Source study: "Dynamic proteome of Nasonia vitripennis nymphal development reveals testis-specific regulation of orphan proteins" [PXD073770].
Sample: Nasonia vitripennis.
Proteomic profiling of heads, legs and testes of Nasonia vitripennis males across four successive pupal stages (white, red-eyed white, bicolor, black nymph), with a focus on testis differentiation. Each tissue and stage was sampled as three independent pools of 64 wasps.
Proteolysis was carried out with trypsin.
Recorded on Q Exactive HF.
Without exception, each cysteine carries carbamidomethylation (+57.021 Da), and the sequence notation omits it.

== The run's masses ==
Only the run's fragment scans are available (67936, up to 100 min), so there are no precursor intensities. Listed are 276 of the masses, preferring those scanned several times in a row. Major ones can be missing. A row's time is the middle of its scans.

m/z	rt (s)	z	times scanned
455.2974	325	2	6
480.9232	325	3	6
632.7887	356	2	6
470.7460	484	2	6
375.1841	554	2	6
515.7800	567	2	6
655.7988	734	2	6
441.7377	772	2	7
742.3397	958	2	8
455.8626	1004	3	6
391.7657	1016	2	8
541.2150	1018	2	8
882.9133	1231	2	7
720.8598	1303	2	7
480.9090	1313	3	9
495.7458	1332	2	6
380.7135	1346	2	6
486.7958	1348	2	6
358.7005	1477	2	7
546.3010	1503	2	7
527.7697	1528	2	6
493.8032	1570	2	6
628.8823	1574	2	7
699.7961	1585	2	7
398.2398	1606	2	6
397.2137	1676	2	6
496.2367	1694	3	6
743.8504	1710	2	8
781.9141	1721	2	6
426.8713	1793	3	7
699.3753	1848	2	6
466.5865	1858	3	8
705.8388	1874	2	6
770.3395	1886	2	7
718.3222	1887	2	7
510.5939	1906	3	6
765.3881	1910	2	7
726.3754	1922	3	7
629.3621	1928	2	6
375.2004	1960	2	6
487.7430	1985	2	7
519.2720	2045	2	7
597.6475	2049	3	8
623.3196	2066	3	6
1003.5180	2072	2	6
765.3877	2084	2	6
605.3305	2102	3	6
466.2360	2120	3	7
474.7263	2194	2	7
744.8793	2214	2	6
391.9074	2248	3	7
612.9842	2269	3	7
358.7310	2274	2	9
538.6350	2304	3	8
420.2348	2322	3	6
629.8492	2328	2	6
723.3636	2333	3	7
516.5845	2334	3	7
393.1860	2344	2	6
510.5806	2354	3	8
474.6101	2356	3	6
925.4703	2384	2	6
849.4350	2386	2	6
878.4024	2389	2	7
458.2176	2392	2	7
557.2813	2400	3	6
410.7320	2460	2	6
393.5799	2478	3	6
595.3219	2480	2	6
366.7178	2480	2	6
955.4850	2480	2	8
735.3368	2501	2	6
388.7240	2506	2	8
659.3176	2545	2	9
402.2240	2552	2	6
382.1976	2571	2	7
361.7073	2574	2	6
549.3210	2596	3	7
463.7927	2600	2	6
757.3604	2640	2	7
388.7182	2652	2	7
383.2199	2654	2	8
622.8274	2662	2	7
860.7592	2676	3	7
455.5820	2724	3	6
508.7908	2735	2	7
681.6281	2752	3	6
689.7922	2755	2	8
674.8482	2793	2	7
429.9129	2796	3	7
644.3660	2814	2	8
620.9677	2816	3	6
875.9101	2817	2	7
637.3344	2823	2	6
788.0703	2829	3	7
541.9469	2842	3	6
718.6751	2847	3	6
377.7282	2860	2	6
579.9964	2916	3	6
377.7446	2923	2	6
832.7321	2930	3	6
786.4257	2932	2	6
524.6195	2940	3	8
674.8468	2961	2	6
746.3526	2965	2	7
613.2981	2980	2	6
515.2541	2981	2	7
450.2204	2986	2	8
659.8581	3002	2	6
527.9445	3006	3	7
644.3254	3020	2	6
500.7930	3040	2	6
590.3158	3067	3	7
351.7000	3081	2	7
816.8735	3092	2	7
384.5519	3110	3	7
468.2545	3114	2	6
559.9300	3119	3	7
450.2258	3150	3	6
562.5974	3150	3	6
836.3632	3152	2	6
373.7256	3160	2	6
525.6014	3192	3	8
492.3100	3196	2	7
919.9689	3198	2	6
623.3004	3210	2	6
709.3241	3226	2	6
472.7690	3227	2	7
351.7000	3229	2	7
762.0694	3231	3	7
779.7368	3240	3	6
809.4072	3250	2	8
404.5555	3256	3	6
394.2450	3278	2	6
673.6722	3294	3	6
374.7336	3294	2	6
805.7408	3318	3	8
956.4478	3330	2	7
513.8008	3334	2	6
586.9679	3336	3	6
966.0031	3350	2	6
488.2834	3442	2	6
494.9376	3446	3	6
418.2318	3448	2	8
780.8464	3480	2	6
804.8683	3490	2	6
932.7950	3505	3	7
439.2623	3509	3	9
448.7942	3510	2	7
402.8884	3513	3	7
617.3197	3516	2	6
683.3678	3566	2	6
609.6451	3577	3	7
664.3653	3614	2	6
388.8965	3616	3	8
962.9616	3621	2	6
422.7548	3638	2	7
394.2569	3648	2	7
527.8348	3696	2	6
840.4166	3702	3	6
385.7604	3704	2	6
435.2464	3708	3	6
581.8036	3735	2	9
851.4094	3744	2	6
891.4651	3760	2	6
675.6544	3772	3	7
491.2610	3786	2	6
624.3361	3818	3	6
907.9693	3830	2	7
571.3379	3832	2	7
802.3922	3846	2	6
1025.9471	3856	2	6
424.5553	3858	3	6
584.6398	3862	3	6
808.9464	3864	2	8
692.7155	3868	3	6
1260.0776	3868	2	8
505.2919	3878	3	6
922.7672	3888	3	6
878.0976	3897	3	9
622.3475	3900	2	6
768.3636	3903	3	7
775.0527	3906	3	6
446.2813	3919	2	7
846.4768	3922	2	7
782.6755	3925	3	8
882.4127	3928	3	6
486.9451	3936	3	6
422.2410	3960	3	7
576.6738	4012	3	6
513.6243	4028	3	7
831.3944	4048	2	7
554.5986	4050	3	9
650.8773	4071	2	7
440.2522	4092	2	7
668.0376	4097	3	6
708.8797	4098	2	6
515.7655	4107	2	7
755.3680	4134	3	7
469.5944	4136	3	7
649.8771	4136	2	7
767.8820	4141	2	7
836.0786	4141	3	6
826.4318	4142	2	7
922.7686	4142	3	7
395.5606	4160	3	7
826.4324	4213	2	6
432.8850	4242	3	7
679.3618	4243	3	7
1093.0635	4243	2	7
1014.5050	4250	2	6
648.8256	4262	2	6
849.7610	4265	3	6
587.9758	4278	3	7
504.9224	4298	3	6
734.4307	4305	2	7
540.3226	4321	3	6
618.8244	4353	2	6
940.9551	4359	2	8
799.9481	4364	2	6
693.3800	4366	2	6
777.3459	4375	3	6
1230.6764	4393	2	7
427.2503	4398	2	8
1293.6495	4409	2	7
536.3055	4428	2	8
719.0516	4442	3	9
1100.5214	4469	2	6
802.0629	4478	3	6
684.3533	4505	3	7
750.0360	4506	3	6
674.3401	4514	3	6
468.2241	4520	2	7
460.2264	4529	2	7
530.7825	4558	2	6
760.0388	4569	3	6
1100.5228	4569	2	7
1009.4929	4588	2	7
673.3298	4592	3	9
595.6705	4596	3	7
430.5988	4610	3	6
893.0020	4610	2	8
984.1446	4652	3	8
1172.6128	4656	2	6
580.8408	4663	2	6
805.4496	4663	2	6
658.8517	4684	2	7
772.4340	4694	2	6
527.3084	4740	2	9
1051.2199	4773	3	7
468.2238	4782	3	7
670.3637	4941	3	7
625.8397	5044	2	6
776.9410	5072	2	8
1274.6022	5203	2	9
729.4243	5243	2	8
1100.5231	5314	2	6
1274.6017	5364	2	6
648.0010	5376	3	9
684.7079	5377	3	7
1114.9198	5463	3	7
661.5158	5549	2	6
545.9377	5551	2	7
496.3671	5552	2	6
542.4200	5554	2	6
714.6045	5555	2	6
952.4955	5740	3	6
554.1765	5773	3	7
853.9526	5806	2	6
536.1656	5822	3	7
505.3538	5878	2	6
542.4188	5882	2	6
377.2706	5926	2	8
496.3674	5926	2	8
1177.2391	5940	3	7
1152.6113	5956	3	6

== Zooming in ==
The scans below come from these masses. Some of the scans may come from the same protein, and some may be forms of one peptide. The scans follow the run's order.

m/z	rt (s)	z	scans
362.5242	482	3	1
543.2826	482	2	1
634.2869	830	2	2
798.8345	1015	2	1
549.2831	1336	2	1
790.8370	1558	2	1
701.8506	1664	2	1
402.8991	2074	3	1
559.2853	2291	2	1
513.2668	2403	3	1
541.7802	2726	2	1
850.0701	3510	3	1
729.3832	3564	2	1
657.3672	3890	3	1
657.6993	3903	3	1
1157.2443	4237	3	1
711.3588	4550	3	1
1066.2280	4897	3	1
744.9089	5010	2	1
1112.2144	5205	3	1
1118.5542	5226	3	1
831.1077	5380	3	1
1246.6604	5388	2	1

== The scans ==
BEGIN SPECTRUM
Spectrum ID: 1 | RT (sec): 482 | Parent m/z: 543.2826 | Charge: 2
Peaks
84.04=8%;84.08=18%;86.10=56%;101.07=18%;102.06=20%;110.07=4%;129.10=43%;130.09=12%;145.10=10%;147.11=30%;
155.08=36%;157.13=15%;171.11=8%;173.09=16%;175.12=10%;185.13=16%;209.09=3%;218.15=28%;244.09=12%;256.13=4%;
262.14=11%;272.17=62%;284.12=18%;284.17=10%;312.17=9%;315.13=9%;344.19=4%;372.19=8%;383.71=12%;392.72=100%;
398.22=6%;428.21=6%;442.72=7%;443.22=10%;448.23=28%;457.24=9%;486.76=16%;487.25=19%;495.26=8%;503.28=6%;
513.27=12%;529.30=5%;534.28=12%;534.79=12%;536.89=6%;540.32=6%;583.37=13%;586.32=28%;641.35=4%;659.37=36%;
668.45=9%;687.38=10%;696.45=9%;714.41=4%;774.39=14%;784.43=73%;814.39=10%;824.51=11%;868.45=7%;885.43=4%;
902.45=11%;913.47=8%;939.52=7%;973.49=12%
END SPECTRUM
Proposed peptide: ATEPGTKEPR
Match confidence: confident
Competing matches: n/a
From: Talin-1 (A0A7M7H5R8)
Annotation: 392.72 y7²⁺; 784.43 y7; 272.17 y2; 155.08 b2-H2O; 448.23 y8-H2O²⁺; 102.06 imm(E); 284.12 b3-H2O; 84.08 imm(K-NH3); 173.09 b2; 383.71 y7-H2O²⁺; 534.28 p-H2O²⁺; 513.27 int. PGTKE; 175.12 y1; 145.10 a2; 814.39 b8; 687.38 y6; 457.24 y8²⁺; 84.04 imm(E-H2O); 913.47 y8; 529.30 y4; 256.13 int. PGT; 344.19 y6²⁺

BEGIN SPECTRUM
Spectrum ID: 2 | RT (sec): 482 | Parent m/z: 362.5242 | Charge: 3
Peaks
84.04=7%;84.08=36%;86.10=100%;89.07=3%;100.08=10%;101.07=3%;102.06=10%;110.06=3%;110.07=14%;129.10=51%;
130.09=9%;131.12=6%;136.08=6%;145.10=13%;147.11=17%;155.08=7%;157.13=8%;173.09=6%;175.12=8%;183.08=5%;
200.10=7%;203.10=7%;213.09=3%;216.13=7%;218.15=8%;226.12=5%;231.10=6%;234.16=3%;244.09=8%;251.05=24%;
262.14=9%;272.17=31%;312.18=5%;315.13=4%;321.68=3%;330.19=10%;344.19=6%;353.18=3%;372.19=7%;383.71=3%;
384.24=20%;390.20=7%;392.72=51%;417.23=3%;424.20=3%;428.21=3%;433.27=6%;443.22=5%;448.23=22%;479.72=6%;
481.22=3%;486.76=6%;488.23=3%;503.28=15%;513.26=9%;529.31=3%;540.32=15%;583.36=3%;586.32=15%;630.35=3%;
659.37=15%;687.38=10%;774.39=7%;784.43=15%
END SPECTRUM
Same neutral mass as scan 1, at another charge and at about the same time. Recurring here: scan 1's b2, y1, y2, y4, y6, y6²⁺, y7 and y7²⁺.
Proposed peptide: ATEPGTKEPR
Match confidence: confident
Competing matches: n/a
From: Talin-1 (A0A7M7H5R8)
Annotation: 392.72 y7²⁺; 84.08 imm(K-NH3); 272.17 y2; 448.23 y8-H2O²⁺; 784.43 y7; 145.10 a2; 102.06 imm(E); 687.38 y6; 513.26 int. PGTKE; 175.12 y1; 84.04 imm(E-H2O); 155.08 b2-H2O; 344.19 y6²⁺; 173.09 b2; 529.31 y4; 383.71 y7-H2O²⁺; 630.35 y5

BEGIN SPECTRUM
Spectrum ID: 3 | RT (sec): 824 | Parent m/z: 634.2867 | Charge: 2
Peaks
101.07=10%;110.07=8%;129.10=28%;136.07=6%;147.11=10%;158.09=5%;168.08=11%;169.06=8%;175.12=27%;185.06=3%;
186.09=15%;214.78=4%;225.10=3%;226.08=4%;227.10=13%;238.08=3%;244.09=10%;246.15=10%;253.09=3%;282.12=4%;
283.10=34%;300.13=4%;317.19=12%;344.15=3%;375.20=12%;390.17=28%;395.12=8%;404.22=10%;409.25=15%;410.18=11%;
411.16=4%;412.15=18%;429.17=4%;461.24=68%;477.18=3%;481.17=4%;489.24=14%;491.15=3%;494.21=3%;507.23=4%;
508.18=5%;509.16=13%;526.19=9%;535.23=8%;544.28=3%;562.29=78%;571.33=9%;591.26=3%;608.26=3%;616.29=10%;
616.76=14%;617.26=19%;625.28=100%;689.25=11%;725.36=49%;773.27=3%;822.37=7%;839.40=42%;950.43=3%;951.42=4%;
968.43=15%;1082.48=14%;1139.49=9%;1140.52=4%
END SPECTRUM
Proposed peptide: QGNENYTGSAAR
Match confidence: confident
Competing matches: n/a
From: Talin-1 (A0A7M7H5R8)
Annotation: 625.28 p-H2O²⁺; 562.29 y6; 461.24 y5; 725.36 y7; 839.40 y8; 283.10 b3-NH3; 175.12 y1; 412.15 b4-NH3; 186.09 b2; 968.43 y9; 1082.48 y10; 317.19 y3; 689.25 b6-NH3; 168.08 b2-H2O; 101.07 a1; 244.09 int. NE; 246.15 y2; 404.22 y4; 526.19 b5-NH3; 1139.49 y11; 169.06 b2-NH3; 822.37 y8-NH3; 136.07 imm(Y); 158.09 a2; 411.16 b4-H2O; 429.17 b4; 300.13 b3; 226.08 int. NE-H2O; 282.12 b3-H2O; 951.42 y9-NH3; 544.28 y6-H2O; 950.43 y9-H2O

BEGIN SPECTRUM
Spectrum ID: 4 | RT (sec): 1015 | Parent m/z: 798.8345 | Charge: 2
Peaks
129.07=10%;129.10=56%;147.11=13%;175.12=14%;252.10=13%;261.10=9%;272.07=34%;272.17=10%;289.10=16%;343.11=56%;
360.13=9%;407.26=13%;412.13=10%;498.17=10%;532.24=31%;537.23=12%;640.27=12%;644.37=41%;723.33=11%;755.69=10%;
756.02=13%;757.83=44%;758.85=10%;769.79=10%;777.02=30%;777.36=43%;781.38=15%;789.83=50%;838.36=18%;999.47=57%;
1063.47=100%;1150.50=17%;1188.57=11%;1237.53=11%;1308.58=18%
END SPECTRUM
Proposed peptide: QCASSPQDSVM[Oxidation]QDK
Match confidence: confident
Competing matches: n/a
From: Talin-1 (A0A7M7H5R8)
Annotation: 1063.47 y9; 999.47 y9-CH4SO; 343.11 b3-NH3; 129.10 y1-H2O; 789.83 p-H2O²⁺; 272.07 b2-NH3; 532.24 y9²⁺; 1308.58 y12; 838.36 y7; 1150.50 y10; 289.10 b2; 147.11 y1; 537.23 y4; 723.33 y6; 1237.53 y11; 360.13 b3; 261.10 a2

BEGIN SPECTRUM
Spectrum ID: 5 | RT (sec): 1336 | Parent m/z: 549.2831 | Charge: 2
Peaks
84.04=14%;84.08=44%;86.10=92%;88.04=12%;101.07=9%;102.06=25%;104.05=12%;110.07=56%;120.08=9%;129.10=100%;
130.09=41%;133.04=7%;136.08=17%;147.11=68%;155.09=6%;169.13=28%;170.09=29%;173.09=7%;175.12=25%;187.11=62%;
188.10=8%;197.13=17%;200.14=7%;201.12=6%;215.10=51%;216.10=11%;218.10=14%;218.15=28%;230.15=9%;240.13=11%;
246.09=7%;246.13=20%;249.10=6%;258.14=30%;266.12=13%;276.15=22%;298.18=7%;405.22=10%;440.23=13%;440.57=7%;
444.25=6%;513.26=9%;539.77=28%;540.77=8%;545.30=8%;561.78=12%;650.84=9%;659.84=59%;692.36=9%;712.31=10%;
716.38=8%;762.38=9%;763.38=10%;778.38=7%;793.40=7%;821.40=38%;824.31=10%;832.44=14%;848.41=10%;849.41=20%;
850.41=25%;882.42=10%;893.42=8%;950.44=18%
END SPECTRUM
Proposed peptide: HQGLSELDAK
Match confidence: fairly confident
Competing matches: n/a
From: Talin-1 (A0A7M7H5R8)
Annotation: 129.10 y1-H2O; 86.10 imm(L/I); 147.11 y1; 110.07 imm(H); 84.08 imm(K-NH3); 130.09 y1-NH3; 258.14 int. GLS; 218.15 y2; 102.06 imm(E); 832.44 y8; 84.04 imm(E-H2O); 266.12 b2; 88.04 imm(D); 240.13 int. GLS-H2O; 101.07 imm(Q); 540.77 p-NH3²⁺; 200.14 y2-H2O; 201.12 y2-NH3; 249.10 b2-NH3

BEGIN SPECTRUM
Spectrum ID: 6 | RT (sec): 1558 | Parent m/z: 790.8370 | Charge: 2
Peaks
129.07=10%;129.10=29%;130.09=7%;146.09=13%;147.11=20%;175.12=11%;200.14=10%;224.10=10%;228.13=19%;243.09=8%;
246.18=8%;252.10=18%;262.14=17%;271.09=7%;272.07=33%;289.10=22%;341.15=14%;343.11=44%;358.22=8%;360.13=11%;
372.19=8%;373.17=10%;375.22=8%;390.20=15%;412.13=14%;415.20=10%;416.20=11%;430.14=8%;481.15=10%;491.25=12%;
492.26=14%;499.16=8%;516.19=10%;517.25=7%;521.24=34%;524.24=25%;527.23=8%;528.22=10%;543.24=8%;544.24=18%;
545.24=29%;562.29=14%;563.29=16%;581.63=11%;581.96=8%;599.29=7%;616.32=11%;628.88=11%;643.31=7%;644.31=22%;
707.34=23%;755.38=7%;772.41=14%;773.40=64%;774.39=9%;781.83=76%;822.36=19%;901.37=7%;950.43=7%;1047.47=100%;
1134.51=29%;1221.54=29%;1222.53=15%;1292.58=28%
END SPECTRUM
Relative to scan 4, this peptide measures about 16.00 Da lighter. Shared peaks include that scan's b2, b3 and y1. Moved by the same mass, divided by the ion's charge: that scan's y4 to 521.24, y6 to 707.34, y7 to 822.36, y9 to 1047.47, y9²⁺ to 524.24.
Proposed peptide: QCASSPQDSVMQDK
Match confidence: confident
Competing matches: n/a
From: Talin-1 (A0A7M7H5R8)
Annotation: 1047.47 y9; 781.83 p-H2O²⁺; 343.11 b3-NH3; 521.24 y4; 272.07 b2-NH3; 1134.51 y10; 1221.54 y11; 129.10 y1-H2O; 1292.58 y12; 524.24 y9²⁺; 707.34 y6; 289.10 b2; 147.11 y1; 822.36 y7; 262.14 y2; 390.20 y3; 341.15 int. PQD; 360.13 b3; 373.17 y3-NH3; 516.19 b5-H2O; 372.19 y3-H2O; 430.14 b4-NH3; 271.09 b2-H2O; 950.43 y8; 130.09 y1-NH3

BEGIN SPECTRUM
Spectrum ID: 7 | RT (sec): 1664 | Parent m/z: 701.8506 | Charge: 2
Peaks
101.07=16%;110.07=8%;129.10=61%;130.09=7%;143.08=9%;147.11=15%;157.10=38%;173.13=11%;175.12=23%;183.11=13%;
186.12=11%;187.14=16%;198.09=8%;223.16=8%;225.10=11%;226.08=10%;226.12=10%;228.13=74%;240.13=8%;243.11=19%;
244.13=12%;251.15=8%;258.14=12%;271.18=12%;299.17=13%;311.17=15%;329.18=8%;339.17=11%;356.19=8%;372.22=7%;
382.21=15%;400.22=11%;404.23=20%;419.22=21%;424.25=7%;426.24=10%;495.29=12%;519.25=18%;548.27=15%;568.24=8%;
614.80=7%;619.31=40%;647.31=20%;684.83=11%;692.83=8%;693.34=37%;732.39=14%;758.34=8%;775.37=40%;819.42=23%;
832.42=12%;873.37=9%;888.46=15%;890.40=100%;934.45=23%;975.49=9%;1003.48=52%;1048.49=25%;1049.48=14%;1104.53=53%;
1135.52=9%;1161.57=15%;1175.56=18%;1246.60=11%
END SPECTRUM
Proposed peptide: GVAATIDQQDTQR
Match confidence: confident
Competing matches: n/a
From: Talin-1 (A0A7M7H5R8)
Annotation: 890.40 y7; 228.13 b3; 129.10 a2; 1104.53 y9; 1003.48 y8; 775.37 y6; 157.10 b2; 693.34 p-NH3²⁺; 175.12 y1; 404.23 y3; 647.31 y5; 519.25 y4; 1175.56 y10; 101.07 imm(Q); 382.21 b5-H2O; 299.17 b4; 271.18 a4; 495.29 b6-H2O; 244.13 int. AAT; 1246.60 y11; 400.22 b5; 226.12 int. AAT-H2O; 143.08 int. AA; 873.37 y7-NH3; 758.34 y6-NH3; 372.22 a5; 614.80 y11-H2O²⁺

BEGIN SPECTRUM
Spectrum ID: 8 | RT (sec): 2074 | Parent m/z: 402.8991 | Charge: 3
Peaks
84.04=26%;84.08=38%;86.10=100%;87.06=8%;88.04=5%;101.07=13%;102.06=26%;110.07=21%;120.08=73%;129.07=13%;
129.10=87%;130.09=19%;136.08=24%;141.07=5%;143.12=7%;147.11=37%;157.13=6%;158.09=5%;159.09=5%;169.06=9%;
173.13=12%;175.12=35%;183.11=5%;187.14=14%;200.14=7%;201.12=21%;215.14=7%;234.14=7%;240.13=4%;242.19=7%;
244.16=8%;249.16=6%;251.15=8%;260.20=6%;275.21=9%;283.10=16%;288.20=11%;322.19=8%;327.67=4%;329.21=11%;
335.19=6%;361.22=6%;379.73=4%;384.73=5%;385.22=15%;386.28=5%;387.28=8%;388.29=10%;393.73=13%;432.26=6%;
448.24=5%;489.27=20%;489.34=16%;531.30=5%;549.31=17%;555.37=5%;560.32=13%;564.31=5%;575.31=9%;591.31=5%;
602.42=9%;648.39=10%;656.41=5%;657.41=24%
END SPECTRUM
Proposed peptide: QGNFGTLTLKK
Match confidence: confident
Competing matches: n/a
From: Talin-1 (A0A7M7H5R8)
Annotation: 86.10 imm(L/I); 129.10 y1-H2O; 120.08 imm(F); 84.08 imm(K-NH3); 147.11 y1; 84.04 imm(Q-NH3); 130.09 y1-NH3; 283.10 b3-NH3; 489.34 y4; 101.07 a1; 388.29 y3; 275.21 y2; 169.06 b2-NH3; 602.42 y5; 87.06 imm(N); 158.09 a2; 531.30 y10-NH3²⁺

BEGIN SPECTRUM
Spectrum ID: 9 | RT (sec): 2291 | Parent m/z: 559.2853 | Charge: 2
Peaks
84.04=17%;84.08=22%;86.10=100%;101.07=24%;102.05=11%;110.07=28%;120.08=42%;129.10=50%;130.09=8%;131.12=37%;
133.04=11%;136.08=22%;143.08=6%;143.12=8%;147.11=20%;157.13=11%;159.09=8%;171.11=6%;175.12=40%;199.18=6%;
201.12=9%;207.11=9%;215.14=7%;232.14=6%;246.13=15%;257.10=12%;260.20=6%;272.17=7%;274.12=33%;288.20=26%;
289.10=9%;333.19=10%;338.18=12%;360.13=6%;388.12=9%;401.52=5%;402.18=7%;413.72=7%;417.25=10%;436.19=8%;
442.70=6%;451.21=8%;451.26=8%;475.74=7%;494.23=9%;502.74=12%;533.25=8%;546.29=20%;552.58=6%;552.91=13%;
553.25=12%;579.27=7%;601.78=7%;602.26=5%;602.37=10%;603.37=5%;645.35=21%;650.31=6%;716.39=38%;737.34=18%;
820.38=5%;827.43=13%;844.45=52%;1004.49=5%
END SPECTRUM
Proposed peptide: LCQAVEELR
Match confidence: confident
Competing matches: n/a
From: Talin-1 (A0A7M7H5R8)
Annotation: 86.10 imm(L/I); 844.45 y7; 175.12 y1; 716.39 y6; 274.12 b2; 288.20 y2; 101.07 imm(Q); 645.35 y5; 546.29 y4; 84.04 imm(E-H2O); 246.13 a2; 827.43 y7-NH3; 502.74 y8²⁺; 133.04 imm(C(cam)); 102.05 imm(E); 417.25 y3; 494.23 y8-NH3²⁺; 289.10 int. CQ; 143.12 int. AV-CO; 402.18 b3; 413.72 y7-H2O²⁺; 171.11 int. AV; 1004.49 y8

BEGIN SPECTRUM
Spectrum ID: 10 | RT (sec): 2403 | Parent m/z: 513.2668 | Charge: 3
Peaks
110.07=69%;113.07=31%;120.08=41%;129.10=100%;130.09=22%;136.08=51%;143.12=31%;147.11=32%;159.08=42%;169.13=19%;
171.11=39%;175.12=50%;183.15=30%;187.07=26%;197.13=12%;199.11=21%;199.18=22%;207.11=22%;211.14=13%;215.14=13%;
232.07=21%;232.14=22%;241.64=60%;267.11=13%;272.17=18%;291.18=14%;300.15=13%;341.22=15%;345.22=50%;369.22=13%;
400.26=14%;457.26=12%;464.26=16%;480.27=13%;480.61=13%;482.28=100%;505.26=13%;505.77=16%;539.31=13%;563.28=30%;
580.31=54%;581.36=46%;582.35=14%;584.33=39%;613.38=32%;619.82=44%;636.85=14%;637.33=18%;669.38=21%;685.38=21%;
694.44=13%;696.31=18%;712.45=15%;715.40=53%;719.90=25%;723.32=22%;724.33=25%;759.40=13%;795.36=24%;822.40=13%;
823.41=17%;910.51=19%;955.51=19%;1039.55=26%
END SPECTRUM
Proposed peptide: DAILDGTHPITQEK
Match confidence: confident
Competing matches: n/a
From: Talin-1 (A0A7M7H5R8)
Annotation: 129.10 y1-H2O; 110.07 imm(H); 715.40 y6; 619.82 y11²⁺; 159.08 a2; 147.11 y1; 563.28 y10²⁺; 187.07 b2; 130.09 y1-NH3; 505.77 y9²⁺; 505.26 y4; 300.15 b3
Apparently also in the isolation window: HELVDEVVNVKPR (3+, m/z 511.95): 175.12 y1; 267.11 b2; 272.17 y2; 400.26 y3; 613.38 y5; 723.32 b6; 822.40 b7

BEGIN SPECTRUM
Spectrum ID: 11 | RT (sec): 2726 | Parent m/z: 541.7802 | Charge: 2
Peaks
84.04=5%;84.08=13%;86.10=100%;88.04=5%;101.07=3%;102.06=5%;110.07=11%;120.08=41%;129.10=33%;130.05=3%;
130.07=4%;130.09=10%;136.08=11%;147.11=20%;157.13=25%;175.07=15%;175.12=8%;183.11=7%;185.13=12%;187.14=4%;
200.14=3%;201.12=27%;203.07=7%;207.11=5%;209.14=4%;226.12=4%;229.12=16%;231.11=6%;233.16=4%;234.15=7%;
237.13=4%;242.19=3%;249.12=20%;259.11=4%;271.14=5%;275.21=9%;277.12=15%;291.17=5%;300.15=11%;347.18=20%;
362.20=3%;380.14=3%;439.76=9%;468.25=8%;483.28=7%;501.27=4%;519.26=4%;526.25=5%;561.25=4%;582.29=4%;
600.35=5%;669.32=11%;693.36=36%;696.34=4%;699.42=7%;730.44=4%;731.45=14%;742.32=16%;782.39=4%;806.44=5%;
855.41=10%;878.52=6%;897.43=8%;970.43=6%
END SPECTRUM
Proposed peptide: EFLPQSYAK
Match confidence: confident
Competing matches: n/a
From: Talin-1 (A0A7M7H5R8)
Annotation: 86.10 imm(L/I); 120.08 imm(F); 693.36 y6; 129.10 y1-H2O; 201.12 y2-NH3; 147.11 y1; 249.12 a2; 347.18 y6²⁺; 277.12 b2; 84.08 imm(K-NH3); 136.08 imm(Y); 130.09 y1-NH3; 468.25 y4; 806.44 y7; 102.06 a1; 84.04 imm(E-H2O); 226.12 int. PQ; 259.11 b2-H2O; 101.07 imm(Q); 200.14 y2-H2O; 362.20 a3
Apparently also in the isolation window: ALDISGYASGK (2+, m/z 541.28): 185.13 b2; 291.17 y3; 300.15 b3; 582.29 y6; 669.32 y7; 897.43 y9

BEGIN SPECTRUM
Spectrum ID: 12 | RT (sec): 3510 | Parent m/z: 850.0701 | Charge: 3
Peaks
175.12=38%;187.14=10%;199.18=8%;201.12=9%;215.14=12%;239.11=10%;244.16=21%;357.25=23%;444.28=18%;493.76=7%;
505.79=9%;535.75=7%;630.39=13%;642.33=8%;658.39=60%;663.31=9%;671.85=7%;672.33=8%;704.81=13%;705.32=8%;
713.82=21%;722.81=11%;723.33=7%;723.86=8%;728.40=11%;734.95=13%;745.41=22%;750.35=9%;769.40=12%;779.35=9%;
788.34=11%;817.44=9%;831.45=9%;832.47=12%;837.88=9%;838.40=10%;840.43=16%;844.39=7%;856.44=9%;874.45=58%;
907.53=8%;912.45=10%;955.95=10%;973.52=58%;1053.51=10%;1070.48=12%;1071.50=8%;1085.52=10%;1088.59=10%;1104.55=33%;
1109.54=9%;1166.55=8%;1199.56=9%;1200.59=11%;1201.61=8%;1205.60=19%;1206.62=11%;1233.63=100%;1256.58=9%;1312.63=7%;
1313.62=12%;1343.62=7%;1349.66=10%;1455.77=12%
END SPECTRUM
Proposed peptide: AKDHFGIEGDEGSTMVEDSVSPLK
Match confidence: fairly confident
Competing matches: n/a
From: Talin-1 (A0A7M7H5R8)
Annotation: 874.45 y8; 973.52 y9; 1104.55 y10; 357.25 y3; 745.41 y7; 713.82 b14-H2O²⁺; 1205.60 y11; 444.28 y4; 630.39 y6; 769.40 b7; 1070.48 b10; 788.34 b15²⁺; 722.81 b14²⁺; 1349.66 y13; 837.88 b16²⁺; 779.35 b15-H2O²⁺; 856.44 y8-H2O; 535.75 b10²⁺; 844.39 p-NH3³⁺

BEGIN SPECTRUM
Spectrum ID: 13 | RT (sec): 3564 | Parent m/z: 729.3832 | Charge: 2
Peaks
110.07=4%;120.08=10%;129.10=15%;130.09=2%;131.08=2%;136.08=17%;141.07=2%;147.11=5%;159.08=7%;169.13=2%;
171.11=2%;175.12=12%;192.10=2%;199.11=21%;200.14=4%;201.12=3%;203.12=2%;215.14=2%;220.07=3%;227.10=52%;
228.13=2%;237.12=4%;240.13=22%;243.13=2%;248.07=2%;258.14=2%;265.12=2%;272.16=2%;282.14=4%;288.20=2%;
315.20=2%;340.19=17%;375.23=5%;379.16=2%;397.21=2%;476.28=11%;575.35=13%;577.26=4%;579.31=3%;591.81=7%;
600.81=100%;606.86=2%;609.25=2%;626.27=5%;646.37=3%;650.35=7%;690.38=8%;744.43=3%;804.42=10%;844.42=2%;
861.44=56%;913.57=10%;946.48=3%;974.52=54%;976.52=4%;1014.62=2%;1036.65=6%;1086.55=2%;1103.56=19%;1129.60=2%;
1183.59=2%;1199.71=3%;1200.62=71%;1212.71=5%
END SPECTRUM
Proposed peptide: ASVPELGNDVTSLR
Match confidence: confident
Competing matches: n/a
From: Talin-1 (A0A7M7H5R8)
Annotation: 600.81 y11²⁺; 1200.62 y11; 861.44 y8; 974.52 y9; 227.10 int. PE; 240.13 b3-H2O; 199.11 int. PE-CO; 1103.56 y10; 340.19 int. PEL; 575.35 y5; 175.12 y1; 476.28 y4; 804.42 y7; 690.38 y6; 591.81 y11-H2O²⁺; 159.08 b2; 650.35 y12²⁺; 375.23 y3; 626.27 int. PELGND; 579.31 b6-H2O; 201.12 int. VT; 171.11 int. LG; 397.21 int. PELG; 131.08 a2; 258.14 b3; 215.14 int. EL-CO; 288.20 y2; 243.13 int. EL; 1183.59 y11-NH3; 844.42 y8-NH3; 1086.55 y10-NH3; 141.07 b2-H2O

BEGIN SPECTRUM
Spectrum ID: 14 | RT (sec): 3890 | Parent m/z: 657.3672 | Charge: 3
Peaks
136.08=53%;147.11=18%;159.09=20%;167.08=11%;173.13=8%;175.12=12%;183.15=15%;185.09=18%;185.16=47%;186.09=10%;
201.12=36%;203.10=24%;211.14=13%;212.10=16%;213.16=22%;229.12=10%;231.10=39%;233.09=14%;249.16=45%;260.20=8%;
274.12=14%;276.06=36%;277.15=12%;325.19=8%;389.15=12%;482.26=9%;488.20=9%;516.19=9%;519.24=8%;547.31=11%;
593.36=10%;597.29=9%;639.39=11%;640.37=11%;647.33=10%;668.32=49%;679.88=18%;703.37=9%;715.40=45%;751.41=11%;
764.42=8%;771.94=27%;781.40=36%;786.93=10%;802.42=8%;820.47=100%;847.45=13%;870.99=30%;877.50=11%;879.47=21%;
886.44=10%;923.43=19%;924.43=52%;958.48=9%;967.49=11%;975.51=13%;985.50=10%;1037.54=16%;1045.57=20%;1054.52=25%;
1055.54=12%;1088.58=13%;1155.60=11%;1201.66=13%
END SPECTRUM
Proposed peptide: IVGQATAQLIQSIKGDAEK
Match confidence: confident
Competing matches: n/a
From: Talin-1 (A0A7M7H5R8)
Annotation: 185.16 a2; 213.16 b2; 879.47 y17²⁺; 147.11 y1; 847.45 y8; 975.51 y9; 1088.58 y10; 1201.66 y11; 751.41 y14²⁺; 786.93 y15²⁺; 647.33 y6; 958.48 y9-NH3; 519.24 y5

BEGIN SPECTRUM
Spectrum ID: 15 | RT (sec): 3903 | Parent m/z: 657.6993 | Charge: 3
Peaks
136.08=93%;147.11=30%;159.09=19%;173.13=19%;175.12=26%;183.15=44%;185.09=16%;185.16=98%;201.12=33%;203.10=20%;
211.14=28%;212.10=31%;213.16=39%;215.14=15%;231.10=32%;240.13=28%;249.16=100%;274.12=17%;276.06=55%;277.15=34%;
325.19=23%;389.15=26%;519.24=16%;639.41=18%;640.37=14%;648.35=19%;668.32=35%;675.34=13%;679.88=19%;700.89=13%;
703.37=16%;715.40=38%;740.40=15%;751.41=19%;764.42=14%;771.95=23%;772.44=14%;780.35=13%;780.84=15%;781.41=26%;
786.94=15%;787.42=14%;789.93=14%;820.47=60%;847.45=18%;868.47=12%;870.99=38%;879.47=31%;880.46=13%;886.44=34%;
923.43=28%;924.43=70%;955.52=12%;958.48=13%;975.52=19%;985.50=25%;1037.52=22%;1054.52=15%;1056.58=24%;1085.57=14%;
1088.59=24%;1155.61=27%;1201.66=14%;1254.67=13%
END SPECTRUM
Proposed peptide: IVGQATAQLIQSIKGDAEK via the M+1 peak
Match confidence: fairly confident
Competing matches: n/a
From: Talin-1 (A0A7M7H5R8)
Annotation: 185.16 a2; 213.16 b2; 879.47 y17²⁺; 147.11 y1; 1088.59 y10; 975.52 y9; 751.41 y14²⁺; 847.45 y8; 519.24 y5; 786.94 y15²⁺; 1201.66 y11; 958.48 y9-NH3; 700.89 y13²⁺

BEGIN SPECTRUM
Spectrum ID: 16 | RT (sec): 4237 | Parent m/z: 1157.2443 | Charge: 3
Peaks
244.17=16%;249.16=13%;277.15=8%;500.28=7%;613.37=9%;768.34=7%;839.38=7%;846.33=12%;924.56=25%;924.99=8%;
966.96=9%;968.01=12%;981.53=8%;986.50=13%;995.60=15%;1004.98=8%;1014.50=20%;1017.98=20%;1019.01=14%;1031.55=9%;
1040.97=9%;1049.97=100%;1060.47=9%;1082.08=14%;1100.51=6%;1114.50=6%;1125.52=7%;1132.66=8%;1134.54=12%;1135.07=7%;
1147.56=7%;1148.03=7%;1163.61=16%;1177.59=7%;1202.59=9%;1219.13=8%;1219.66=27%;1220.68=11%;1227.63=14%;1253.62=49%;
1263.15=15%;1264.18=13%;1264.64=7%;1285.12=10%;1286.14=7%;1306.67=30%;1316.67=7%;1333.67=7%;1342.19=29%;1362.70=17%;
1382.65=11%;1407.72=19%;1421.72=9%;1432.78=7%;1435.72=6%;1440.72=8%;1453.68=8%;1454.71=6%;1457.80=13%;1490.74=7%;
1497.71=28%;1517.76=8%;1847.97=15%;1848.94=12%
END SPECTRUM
Proposed peptide: LYGTGYMASAQYTTISEQANVSHAPTIIQQPK via the M+1 peak
Match confidence: confident
Competing matches: n/a
From: Talin-1 (A0A7M7H5R8)
Annotation: 1306.67 y24²⁺; 1342.19 y25²⁺; 924.56 y8; 1407.72 y26²⁺; 1163.61 y21²⁺; 244.17 y2; 1263.15 y23²⁺; 995.60 y9; 1847.97 y17; 1082.08 y20²⁺; 1227.63 y22²⁺; 249.16 a2; 613.37 y5; 1031.55 y19²⁺; 1517.76 y28²⁺; 277.15 b2; 1132.66 y10; 1219.13 y22-NH3²⁺; 1125.52 b11-H2O; 1432.78 y13; 768.34 b7-H2O; 500.28 y4; 839.38 b8-H2O; 1333.67 y25-NH3²⁺

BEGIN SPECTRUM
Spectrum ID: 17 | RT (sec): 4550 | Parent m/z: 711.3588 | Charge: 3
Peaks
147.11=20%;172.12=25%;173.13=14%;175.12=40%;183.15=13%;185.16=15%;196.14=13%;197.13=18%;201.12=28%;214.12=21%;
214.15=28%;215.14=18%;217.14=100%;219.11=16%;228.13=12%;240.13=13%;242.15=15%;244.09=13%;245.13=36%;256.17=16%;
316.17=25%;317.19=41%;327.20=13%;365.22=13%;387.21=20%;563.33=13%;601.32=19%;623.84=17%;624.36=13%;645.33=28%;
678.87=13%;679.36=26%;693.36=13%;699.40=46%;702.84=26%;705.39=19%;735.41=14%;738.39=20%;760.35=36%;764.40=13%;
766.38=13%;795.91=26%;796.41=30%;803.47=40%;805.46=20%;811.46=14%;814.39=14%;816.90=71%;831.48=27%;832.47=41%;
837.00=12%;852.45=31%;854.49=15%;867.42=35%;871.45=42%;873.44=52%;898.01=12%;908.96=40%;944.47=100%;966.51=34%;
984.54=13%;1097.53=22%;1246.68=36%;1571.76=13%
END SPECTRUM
Proposed peptide: MIAALLDDESSGDRLLDAAR
Match confidence: fairly confident
Competing matches: n/a
From: Talin-1 (A0A7M7H5R8)
Annotation: 944.47 y18²⁺; 217.14 a2; 816.90 y15²⁺; 873.44 y16²⁺; 317.19 y3; 908.96 y17²⁺; 175.12 y1; 245.13 b2; 760.35 y14²⁺; 645.33 y12²⁺; 702.84 y13²⁺; 316.17 b3; 387.21 b4; 256.17 int. IAA

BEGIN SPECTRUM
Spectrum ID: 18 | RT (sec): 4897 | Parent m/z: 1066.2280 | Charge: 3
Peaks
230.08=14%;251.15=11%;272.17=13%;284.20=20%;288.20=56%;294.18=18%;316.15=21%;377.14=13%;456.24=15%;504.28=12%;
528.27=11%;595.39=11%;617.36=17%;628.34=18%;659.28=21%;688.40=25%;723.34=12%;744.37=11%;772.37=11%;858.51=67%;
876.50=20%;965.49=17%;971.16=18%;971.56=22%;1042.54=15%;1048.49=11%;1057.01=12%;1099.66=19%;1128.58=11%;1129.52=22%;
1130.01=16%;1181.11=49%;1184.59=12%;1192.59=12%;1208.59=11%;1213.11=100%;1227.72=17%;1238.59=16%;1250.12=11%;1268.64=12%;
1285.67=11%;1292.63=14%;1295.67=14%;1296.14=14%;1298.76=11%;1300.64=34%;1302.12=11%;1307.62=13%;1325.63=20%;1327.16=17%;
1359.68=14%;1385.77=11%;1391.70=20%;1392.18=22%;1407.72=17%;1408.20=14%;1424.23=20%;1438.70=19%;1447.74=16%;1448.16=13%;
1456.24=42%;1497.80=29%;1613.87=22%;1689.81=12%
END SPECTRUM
Proposed peptide: AVLPTITDQSSAM[Oxidation]HLNNSAQQLGLALTDLR via the M+2 peak
Match confidence: confident
Competing matches: n/a
From: Talin-1 (A0A7M7H5R8)
Annotation: 858.51 y8; 288.20 y2; 1456.24 y27²⁺; 1300.64 y24²⁺; 688.40 y6; 1613.87 y15; 1424.23 y27-CH4SO²⁺; 284.20 b3; 1099.66 y10; 971.16 y27³⁺; 1227.72 y11; 1407.72 y26²⁺; 617.36 y5; 1447.74 y27-NH3²⁺; 1268.64 y24-CH4SO²⁺; 1192.59 y22²⁺; 1184.59 b12; 504.28 y4; 528.27 int. PTITD; 1048.49 b20²⁺; 595.39 b6; 1250.12 y23²⁺; 1385.77 y13; 1128.58 y21²⁺; 1298.76 y12

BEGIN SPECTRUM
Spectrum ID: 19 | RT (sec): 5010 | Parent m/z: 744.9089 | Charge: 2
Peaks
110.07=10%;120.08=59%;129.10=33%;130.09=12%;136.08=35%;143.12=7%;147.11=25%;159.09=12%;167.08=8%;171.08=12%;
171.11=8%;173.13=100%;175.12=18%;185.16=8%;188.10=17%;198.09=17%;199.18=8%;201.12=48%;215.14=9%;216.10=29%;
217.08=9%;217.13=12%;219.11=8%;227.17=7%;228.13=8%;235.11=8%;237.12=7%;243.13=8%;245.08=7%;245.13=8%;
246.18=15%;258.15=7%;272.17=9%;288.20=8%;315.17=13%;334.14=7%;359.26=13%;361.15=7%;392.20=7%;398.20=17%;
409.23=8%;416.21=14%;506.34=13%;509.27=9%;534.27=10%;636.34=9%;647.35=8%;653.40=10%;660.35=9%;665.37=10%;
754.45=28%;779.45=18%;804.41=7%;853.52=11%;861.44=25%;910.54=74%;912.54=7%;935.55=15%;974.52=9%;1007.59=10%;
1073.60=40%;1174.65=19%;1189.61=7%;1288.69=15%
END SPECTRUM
Proposed peptide: SLNTYGVTFFLVK
Match confidence: confident
Competing matches: n/a
From: Talin-1 (A0A7M7H5R8)
Annotation: 173.13 a2; 910.54 y8; 120.08 imm(F); 201.12 b2; 1073.60 y9; 136.08 imm(Y); 129.10 y1-H2O; 216.10 int. NT; 754.45 y6; 147.11 y1; 1174.65 y10; 188.10 int. NT-CO; 198.09 int. NT-H2O; 398.20 b4-H2O; 246.18 y2; 1288.69 y11; 416.21 b4; 315.17 b3; 359.26 y3; 506.34 y4; 130.09 y1-NH3; 853.52 y7; 653.40 y5; 509.27 int. TFFL; 636.34 y11-NH3²⁺; 228.13 int. LN; 258.15 int. GVT

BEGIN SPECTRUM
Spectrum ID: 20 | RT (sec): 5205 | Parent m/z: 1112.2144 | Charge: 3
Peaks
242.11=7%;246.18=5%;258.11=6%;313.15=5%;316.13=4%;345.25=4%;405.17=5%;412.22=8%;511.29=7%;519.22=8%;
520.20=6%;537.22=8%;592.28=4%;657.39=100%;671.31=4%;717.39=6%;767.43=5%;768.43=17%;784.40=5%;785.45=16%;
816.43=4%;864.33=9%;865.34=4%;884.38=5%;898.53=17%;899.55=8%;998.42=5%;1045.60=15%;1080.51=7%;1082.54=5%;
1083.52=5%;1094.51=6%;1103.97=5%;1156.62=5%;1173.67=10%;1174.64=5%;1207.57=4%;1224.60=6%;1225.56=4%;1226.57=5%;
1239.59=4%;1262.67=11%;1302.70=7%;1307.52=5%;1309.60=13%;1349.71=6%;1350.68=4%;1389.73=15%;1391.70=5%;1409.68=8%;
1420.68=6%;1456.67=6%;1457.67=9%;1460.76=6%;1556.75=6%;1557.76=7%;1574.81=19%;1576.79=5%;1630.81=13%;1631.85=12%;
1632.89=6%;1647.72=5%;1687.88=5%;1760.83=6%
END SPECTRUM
Proposed peptide: GTTYNPDDPSMQLNLINASEQFLQPGSAVVK
Match confidence: confident
Competing matches: n/a
From: Talin-1 (A0A7M7H5R8)
Annotation: 657.39 y7; 1574.81 y15; 768.43 y8-NH3; 898.53 y9; 785.45 y8; 1045.60 y10; 1389.73 y13; 1630.81 y30-NH3²⁺; 1173.67 y11; 864.33 b8; 537.22 b5; 519.22 b5-H2O; 412.22 int. PGSAV; 242.11 b3-H2O; 1302.70 y12; 511.29 int. PGSAVV; 1557.76 y15-NH3; 1460.76 y14; 1760.83 b16; 520.20 b5-NH3; 258.11 int. EQ; 1647.72 b15; 405.17 b4-H2O; 246.18 y2; 1156.62 y11-NH3; 767.43 y8-H2O; 1307.52 b12; 313.15 int. PGSA; 1687.88 y16; 345.25 y3
Apparently also in the isolation window: IYWEPLASPTYALPISSWK (2+, m/z 1111.58): 592.28 b4; 717.39 y6; 1262.67 y11; 1349.71 y12

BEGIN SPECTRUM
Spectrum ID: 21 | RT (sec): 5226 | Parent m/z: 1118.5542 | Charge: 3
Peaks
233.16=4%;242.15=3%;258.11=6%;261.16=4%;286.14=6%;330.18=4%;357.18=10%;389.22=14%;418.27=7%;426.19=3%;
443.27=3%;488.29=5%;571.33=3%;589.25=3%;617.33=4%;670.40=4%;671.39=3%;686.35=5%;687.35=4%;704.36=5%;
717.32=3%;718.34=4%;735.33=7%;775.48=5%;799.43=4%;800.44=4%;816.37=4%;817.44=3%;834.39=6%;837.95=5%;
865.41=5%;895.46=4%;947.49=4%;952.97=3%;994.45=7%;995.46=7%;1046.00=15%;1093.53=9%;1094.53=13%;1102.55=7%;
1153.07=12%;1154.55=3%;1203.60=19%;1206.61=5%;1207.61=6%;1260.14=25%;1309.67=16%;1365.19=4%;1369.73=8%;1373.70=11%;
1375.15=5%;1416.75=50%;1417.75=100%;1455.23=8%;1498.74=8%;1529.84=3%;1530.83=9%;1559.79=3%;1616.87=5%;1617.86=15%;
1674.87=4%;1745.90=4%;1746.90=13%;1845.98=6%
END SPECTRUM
Proposed peptide: VGEASYQVLTTIGEDDGSNRELQDMLLSLAK via the M+1 peak
Match confidence: confident
Competing matches: n/a
From: Talin-1 (A0A7M7H5R8)
Annotation: 1260.14 y23²⁺; 1203.60 y22²⁺; 1309.67 y24²⁺; 1046.00 y19²⁺; 1617.86 y14; 1153.07 y21²⁺; 1373.70 y25²⁺; 357.18 b4; 1093.53 y20-H2O²⁺; 1530.83 y13; 1498.74 y27²⁺; 1455.23 y26²⁺; 1102.55 y20²⁺; 418.27 y4; 735.33 b7; 286.14 b3; 834.39 b8; 258.11 int. GEA; 837.95 y15²⁺; 775.48 y7; 1365.19 y25-NH3²⁺; 800.44 y14-H2O²⁺; 895.46 y16²⁺; 947.49 b9; 1674.87 y15; 717.32 b7-H2O; 426.19 b5-H2O; 242.15 int. LQ; 589.25 b6-H2O; 952.97 y17²⁺

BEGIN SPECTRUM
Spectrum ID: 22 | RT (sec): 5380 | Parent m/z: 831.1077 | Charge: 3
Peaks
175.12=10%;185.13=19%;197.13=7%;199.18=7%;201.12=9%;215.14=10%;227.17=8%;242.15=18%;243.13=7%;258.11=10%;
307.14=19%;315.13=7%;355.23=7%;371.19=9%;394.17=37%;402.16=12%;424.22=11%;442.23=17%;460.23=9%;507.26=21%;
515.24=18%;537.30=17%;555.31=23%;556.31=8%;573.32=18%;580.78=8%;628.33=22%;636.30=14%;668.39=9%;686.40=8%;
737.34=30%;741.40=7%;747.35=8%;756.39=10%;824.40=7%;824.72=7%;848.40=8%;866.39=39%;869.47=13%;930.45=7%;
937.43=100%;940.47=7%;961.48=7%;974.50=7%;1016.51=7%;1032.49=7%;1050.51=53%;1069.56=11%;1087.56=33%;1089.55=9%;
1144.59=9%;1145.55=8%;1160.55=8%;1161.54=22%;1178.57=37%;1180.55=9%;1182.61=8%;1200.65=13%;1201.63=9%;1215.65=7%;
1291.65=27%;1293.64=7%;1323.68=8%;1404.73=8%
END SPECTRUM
Proposed peptide: ALSSTIISGQEIIQIAETELSCK
Match confidence: confident
Competing matches: n/a
From: Talin-1 (A0A7M7H5R8)
Annotation: 937.43 y8; 1050.51 y9; 866.39 y7; 1178.57 y10; 394.17 y3; 1087.56 b11; 737.34 y6; 1291.65 y11; 555.31 b6-H2O; 1161.54 y10-NH3; 507.26 y4; 185.13 b2; 307.14 y2; 573.32 b6; 242.15 int. IQ; 442.23 b5-H2O; 636.30 y5; 1200.65 b12; 402.16 int. SGQE; 1069.56 b11-H2O; 258.11 int. QE; 215.14 int. TI; 1201.63 y22-H2O²⁺; 460.23 b5; 668.39 b7-H2O; 201.12 int. LS; 371.19 int. QEI; 1404.73 y12; 580.78 y10-H2O²⁺; 1160.55 y10-H2O; 227.17 int. II; 1182.61 b12-H2O; 686.40 b7; 243.13 int. EI; 199.18 int. II-CO; 315.13 int. GQE; 355.23 int. IIQ; 197.13 int. TI-H2O; 1032.49 y9-H2O

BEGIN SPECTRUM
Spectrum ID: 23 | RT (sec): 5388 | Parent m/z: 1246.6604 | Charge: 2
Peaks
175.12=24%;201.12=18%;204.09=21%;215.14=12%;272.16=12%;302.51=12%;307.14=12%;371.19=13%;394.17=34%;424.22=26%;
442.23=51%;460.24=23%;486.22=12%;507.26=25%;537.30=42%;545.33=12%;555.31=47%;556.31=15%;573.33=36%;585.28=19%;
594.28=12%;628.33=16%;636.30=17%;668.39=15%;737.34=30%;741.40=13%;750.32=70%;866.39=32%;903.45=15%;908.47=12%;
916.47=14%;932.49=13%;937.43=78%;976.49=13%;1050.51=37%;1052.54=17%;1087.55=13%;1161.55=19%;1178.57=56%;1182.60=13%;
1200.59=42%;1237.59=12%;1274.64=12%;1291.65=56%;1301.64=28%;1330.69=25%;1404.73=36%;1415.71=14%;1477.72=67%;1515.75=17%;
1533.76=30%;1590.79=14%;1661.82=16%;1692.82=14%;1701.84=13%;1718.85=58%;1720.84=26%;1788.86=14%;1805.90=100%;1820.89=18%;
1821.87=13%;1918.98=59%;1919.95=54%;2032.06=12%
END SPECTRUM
Proposed peptide: ALSSTIISGQEIIQIAETELSCK via the M+1 peak
Match confidence: confident
Competing matches: n/a
From: Talin-1 (A0A7M7H5R8)
Annotation: 1805.90 y16; 937.43 y8; 1918.98 y17; 1718.85 y15; 1291.65 y11; 1178.57 y10; 442.23 b5-H2O; 555.31 b6-H2O; 1050.51 y9; 573.33 b6; 1404.73 y12; 394.17 y3; 866.39 y7; 1533.76 y13; 737.34 y6; 507.26 y4; 460.24 b5; 1161.55 y10-NH3; 201.12 int. LS; 636.30 y5; 1515.75 y13-H2O; 1661.82 y14; 903.45 y16²⁺; 668.39 b7-H2O; 1788.86 y16-NH3; 1701.84 y15-NH3; 371.19 int. QEI; 1087.55 b11; 545.33 a6; 2032.06 y18; 1274.64 y11-NH3; 272.16 b3; 215.14 int. TI; 307.14 y2

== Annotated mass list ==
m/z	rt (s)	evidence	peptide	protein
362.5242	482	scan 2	ATEPGTKEPR	Talin-1 (A0A7M7H5R8)
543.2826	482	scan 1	ATEPGTKEPR	Talin-1 (A0A7M7H5R8)
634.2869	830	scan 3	QGNENYTGSAAR	Talin-1 (A0A7M7H5R8)
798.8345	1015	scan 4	QCASSPQDSVM[Oxidation]QDK	Talin-1 (A0A7M7H5R8)
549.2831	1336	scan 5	HQGLSELDAK	Talin-1 (A0A7M7H5R8)
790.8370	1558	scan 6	QCASSPQDSVMQDK	Talin-1 (A0A7M7H5R8)
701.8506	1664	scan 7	GVAATIDQQDTQR	Talin-1 (A0A7M7H5R8)
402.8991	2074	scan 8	QGNFGTLTLKK	Talin-1 (A0A7M7H5R8)
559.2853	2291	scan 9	LCQAVEELR	Talin-1 (A0A7M7H5R8)
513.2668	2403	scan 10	DAILDGTHPITQEK	Talin-1 (A0A7M7H5R8)
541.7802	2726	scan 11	EFLPQSYAK	Talin-1 (A0A7M7H5R8)
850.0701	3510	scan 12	AKDHFGIEGDEGSTMVEDSVSPLK	Talin-1 (A0A7M7H5R8)
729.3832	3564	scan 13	ASVPELGNDVTSLR	Talin-1 (A0A7M7H5R8)
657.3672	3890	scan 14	IVGQATAQLIQSIKGDAEK	Talin-1 (A0A7M7H5R8)
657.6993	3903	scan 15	IVGQATAQLIQSIKGDAEK via the M+1 peak	Talin-1 (A0A7M7H5R8)
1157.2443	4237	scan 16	LYGTGYMASAQYTTISEQANVSHAPTIIQQPK via the M+1 peak	Talin-1 (A0A7M7H5R8)
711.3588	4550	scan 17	MIAALLDDESSGDRLLDAAR	Talin-1 (A0A7M7H5R8)
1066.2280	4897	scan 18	AVLPTITDQSSAM[Oxidation]HLNNSAQQLGLALTDLR via the M+2 peak	Talin-1 (A0A7M7H5R8)
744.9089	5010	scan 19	SLNTYGVTFFLVK	Talin-1 (A0A7M7H5R8)
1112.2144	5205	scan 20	GTTYNPDDPSMQLNLINASEQFLQPGSAVVK	Talin-1 (A0A7M7H5R8)
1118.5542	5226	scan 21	VGEASYQVLTTIGEDDGSNRELQDMLLSLAK via the M+1 peak	Talin-1 (A0A7M7H5R8)
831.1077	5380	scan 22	ALSSTIISGQEIIQIAETELSCK	Talin-1 (A0A7M7H5R8)
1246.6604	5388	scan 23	ALSSTIISGQEIIQIAETELSCK via the M+1 peak	Talin-1 (A0A7M7H5R8)

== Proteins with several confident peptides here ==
- Scans 1, 2, 3, 4, 5, 6, 7, 8, 9, 10, 11, 12, 13, 14, 15, 16, 17, 18, 19, 20, 21, 22 and 23: 19 peptides of Talin-1 (A0A7M7H5R8). These scans cover residues 146-156, 231-244, 274-282, 297-306, 315-327, 416-439, 475-506, 517-553, 616-635, 647-656, 666-696, 852-870, 900-922, 995-1025, 1029-1058, 1134-1145 and 1160-1172 of its 2825 residues.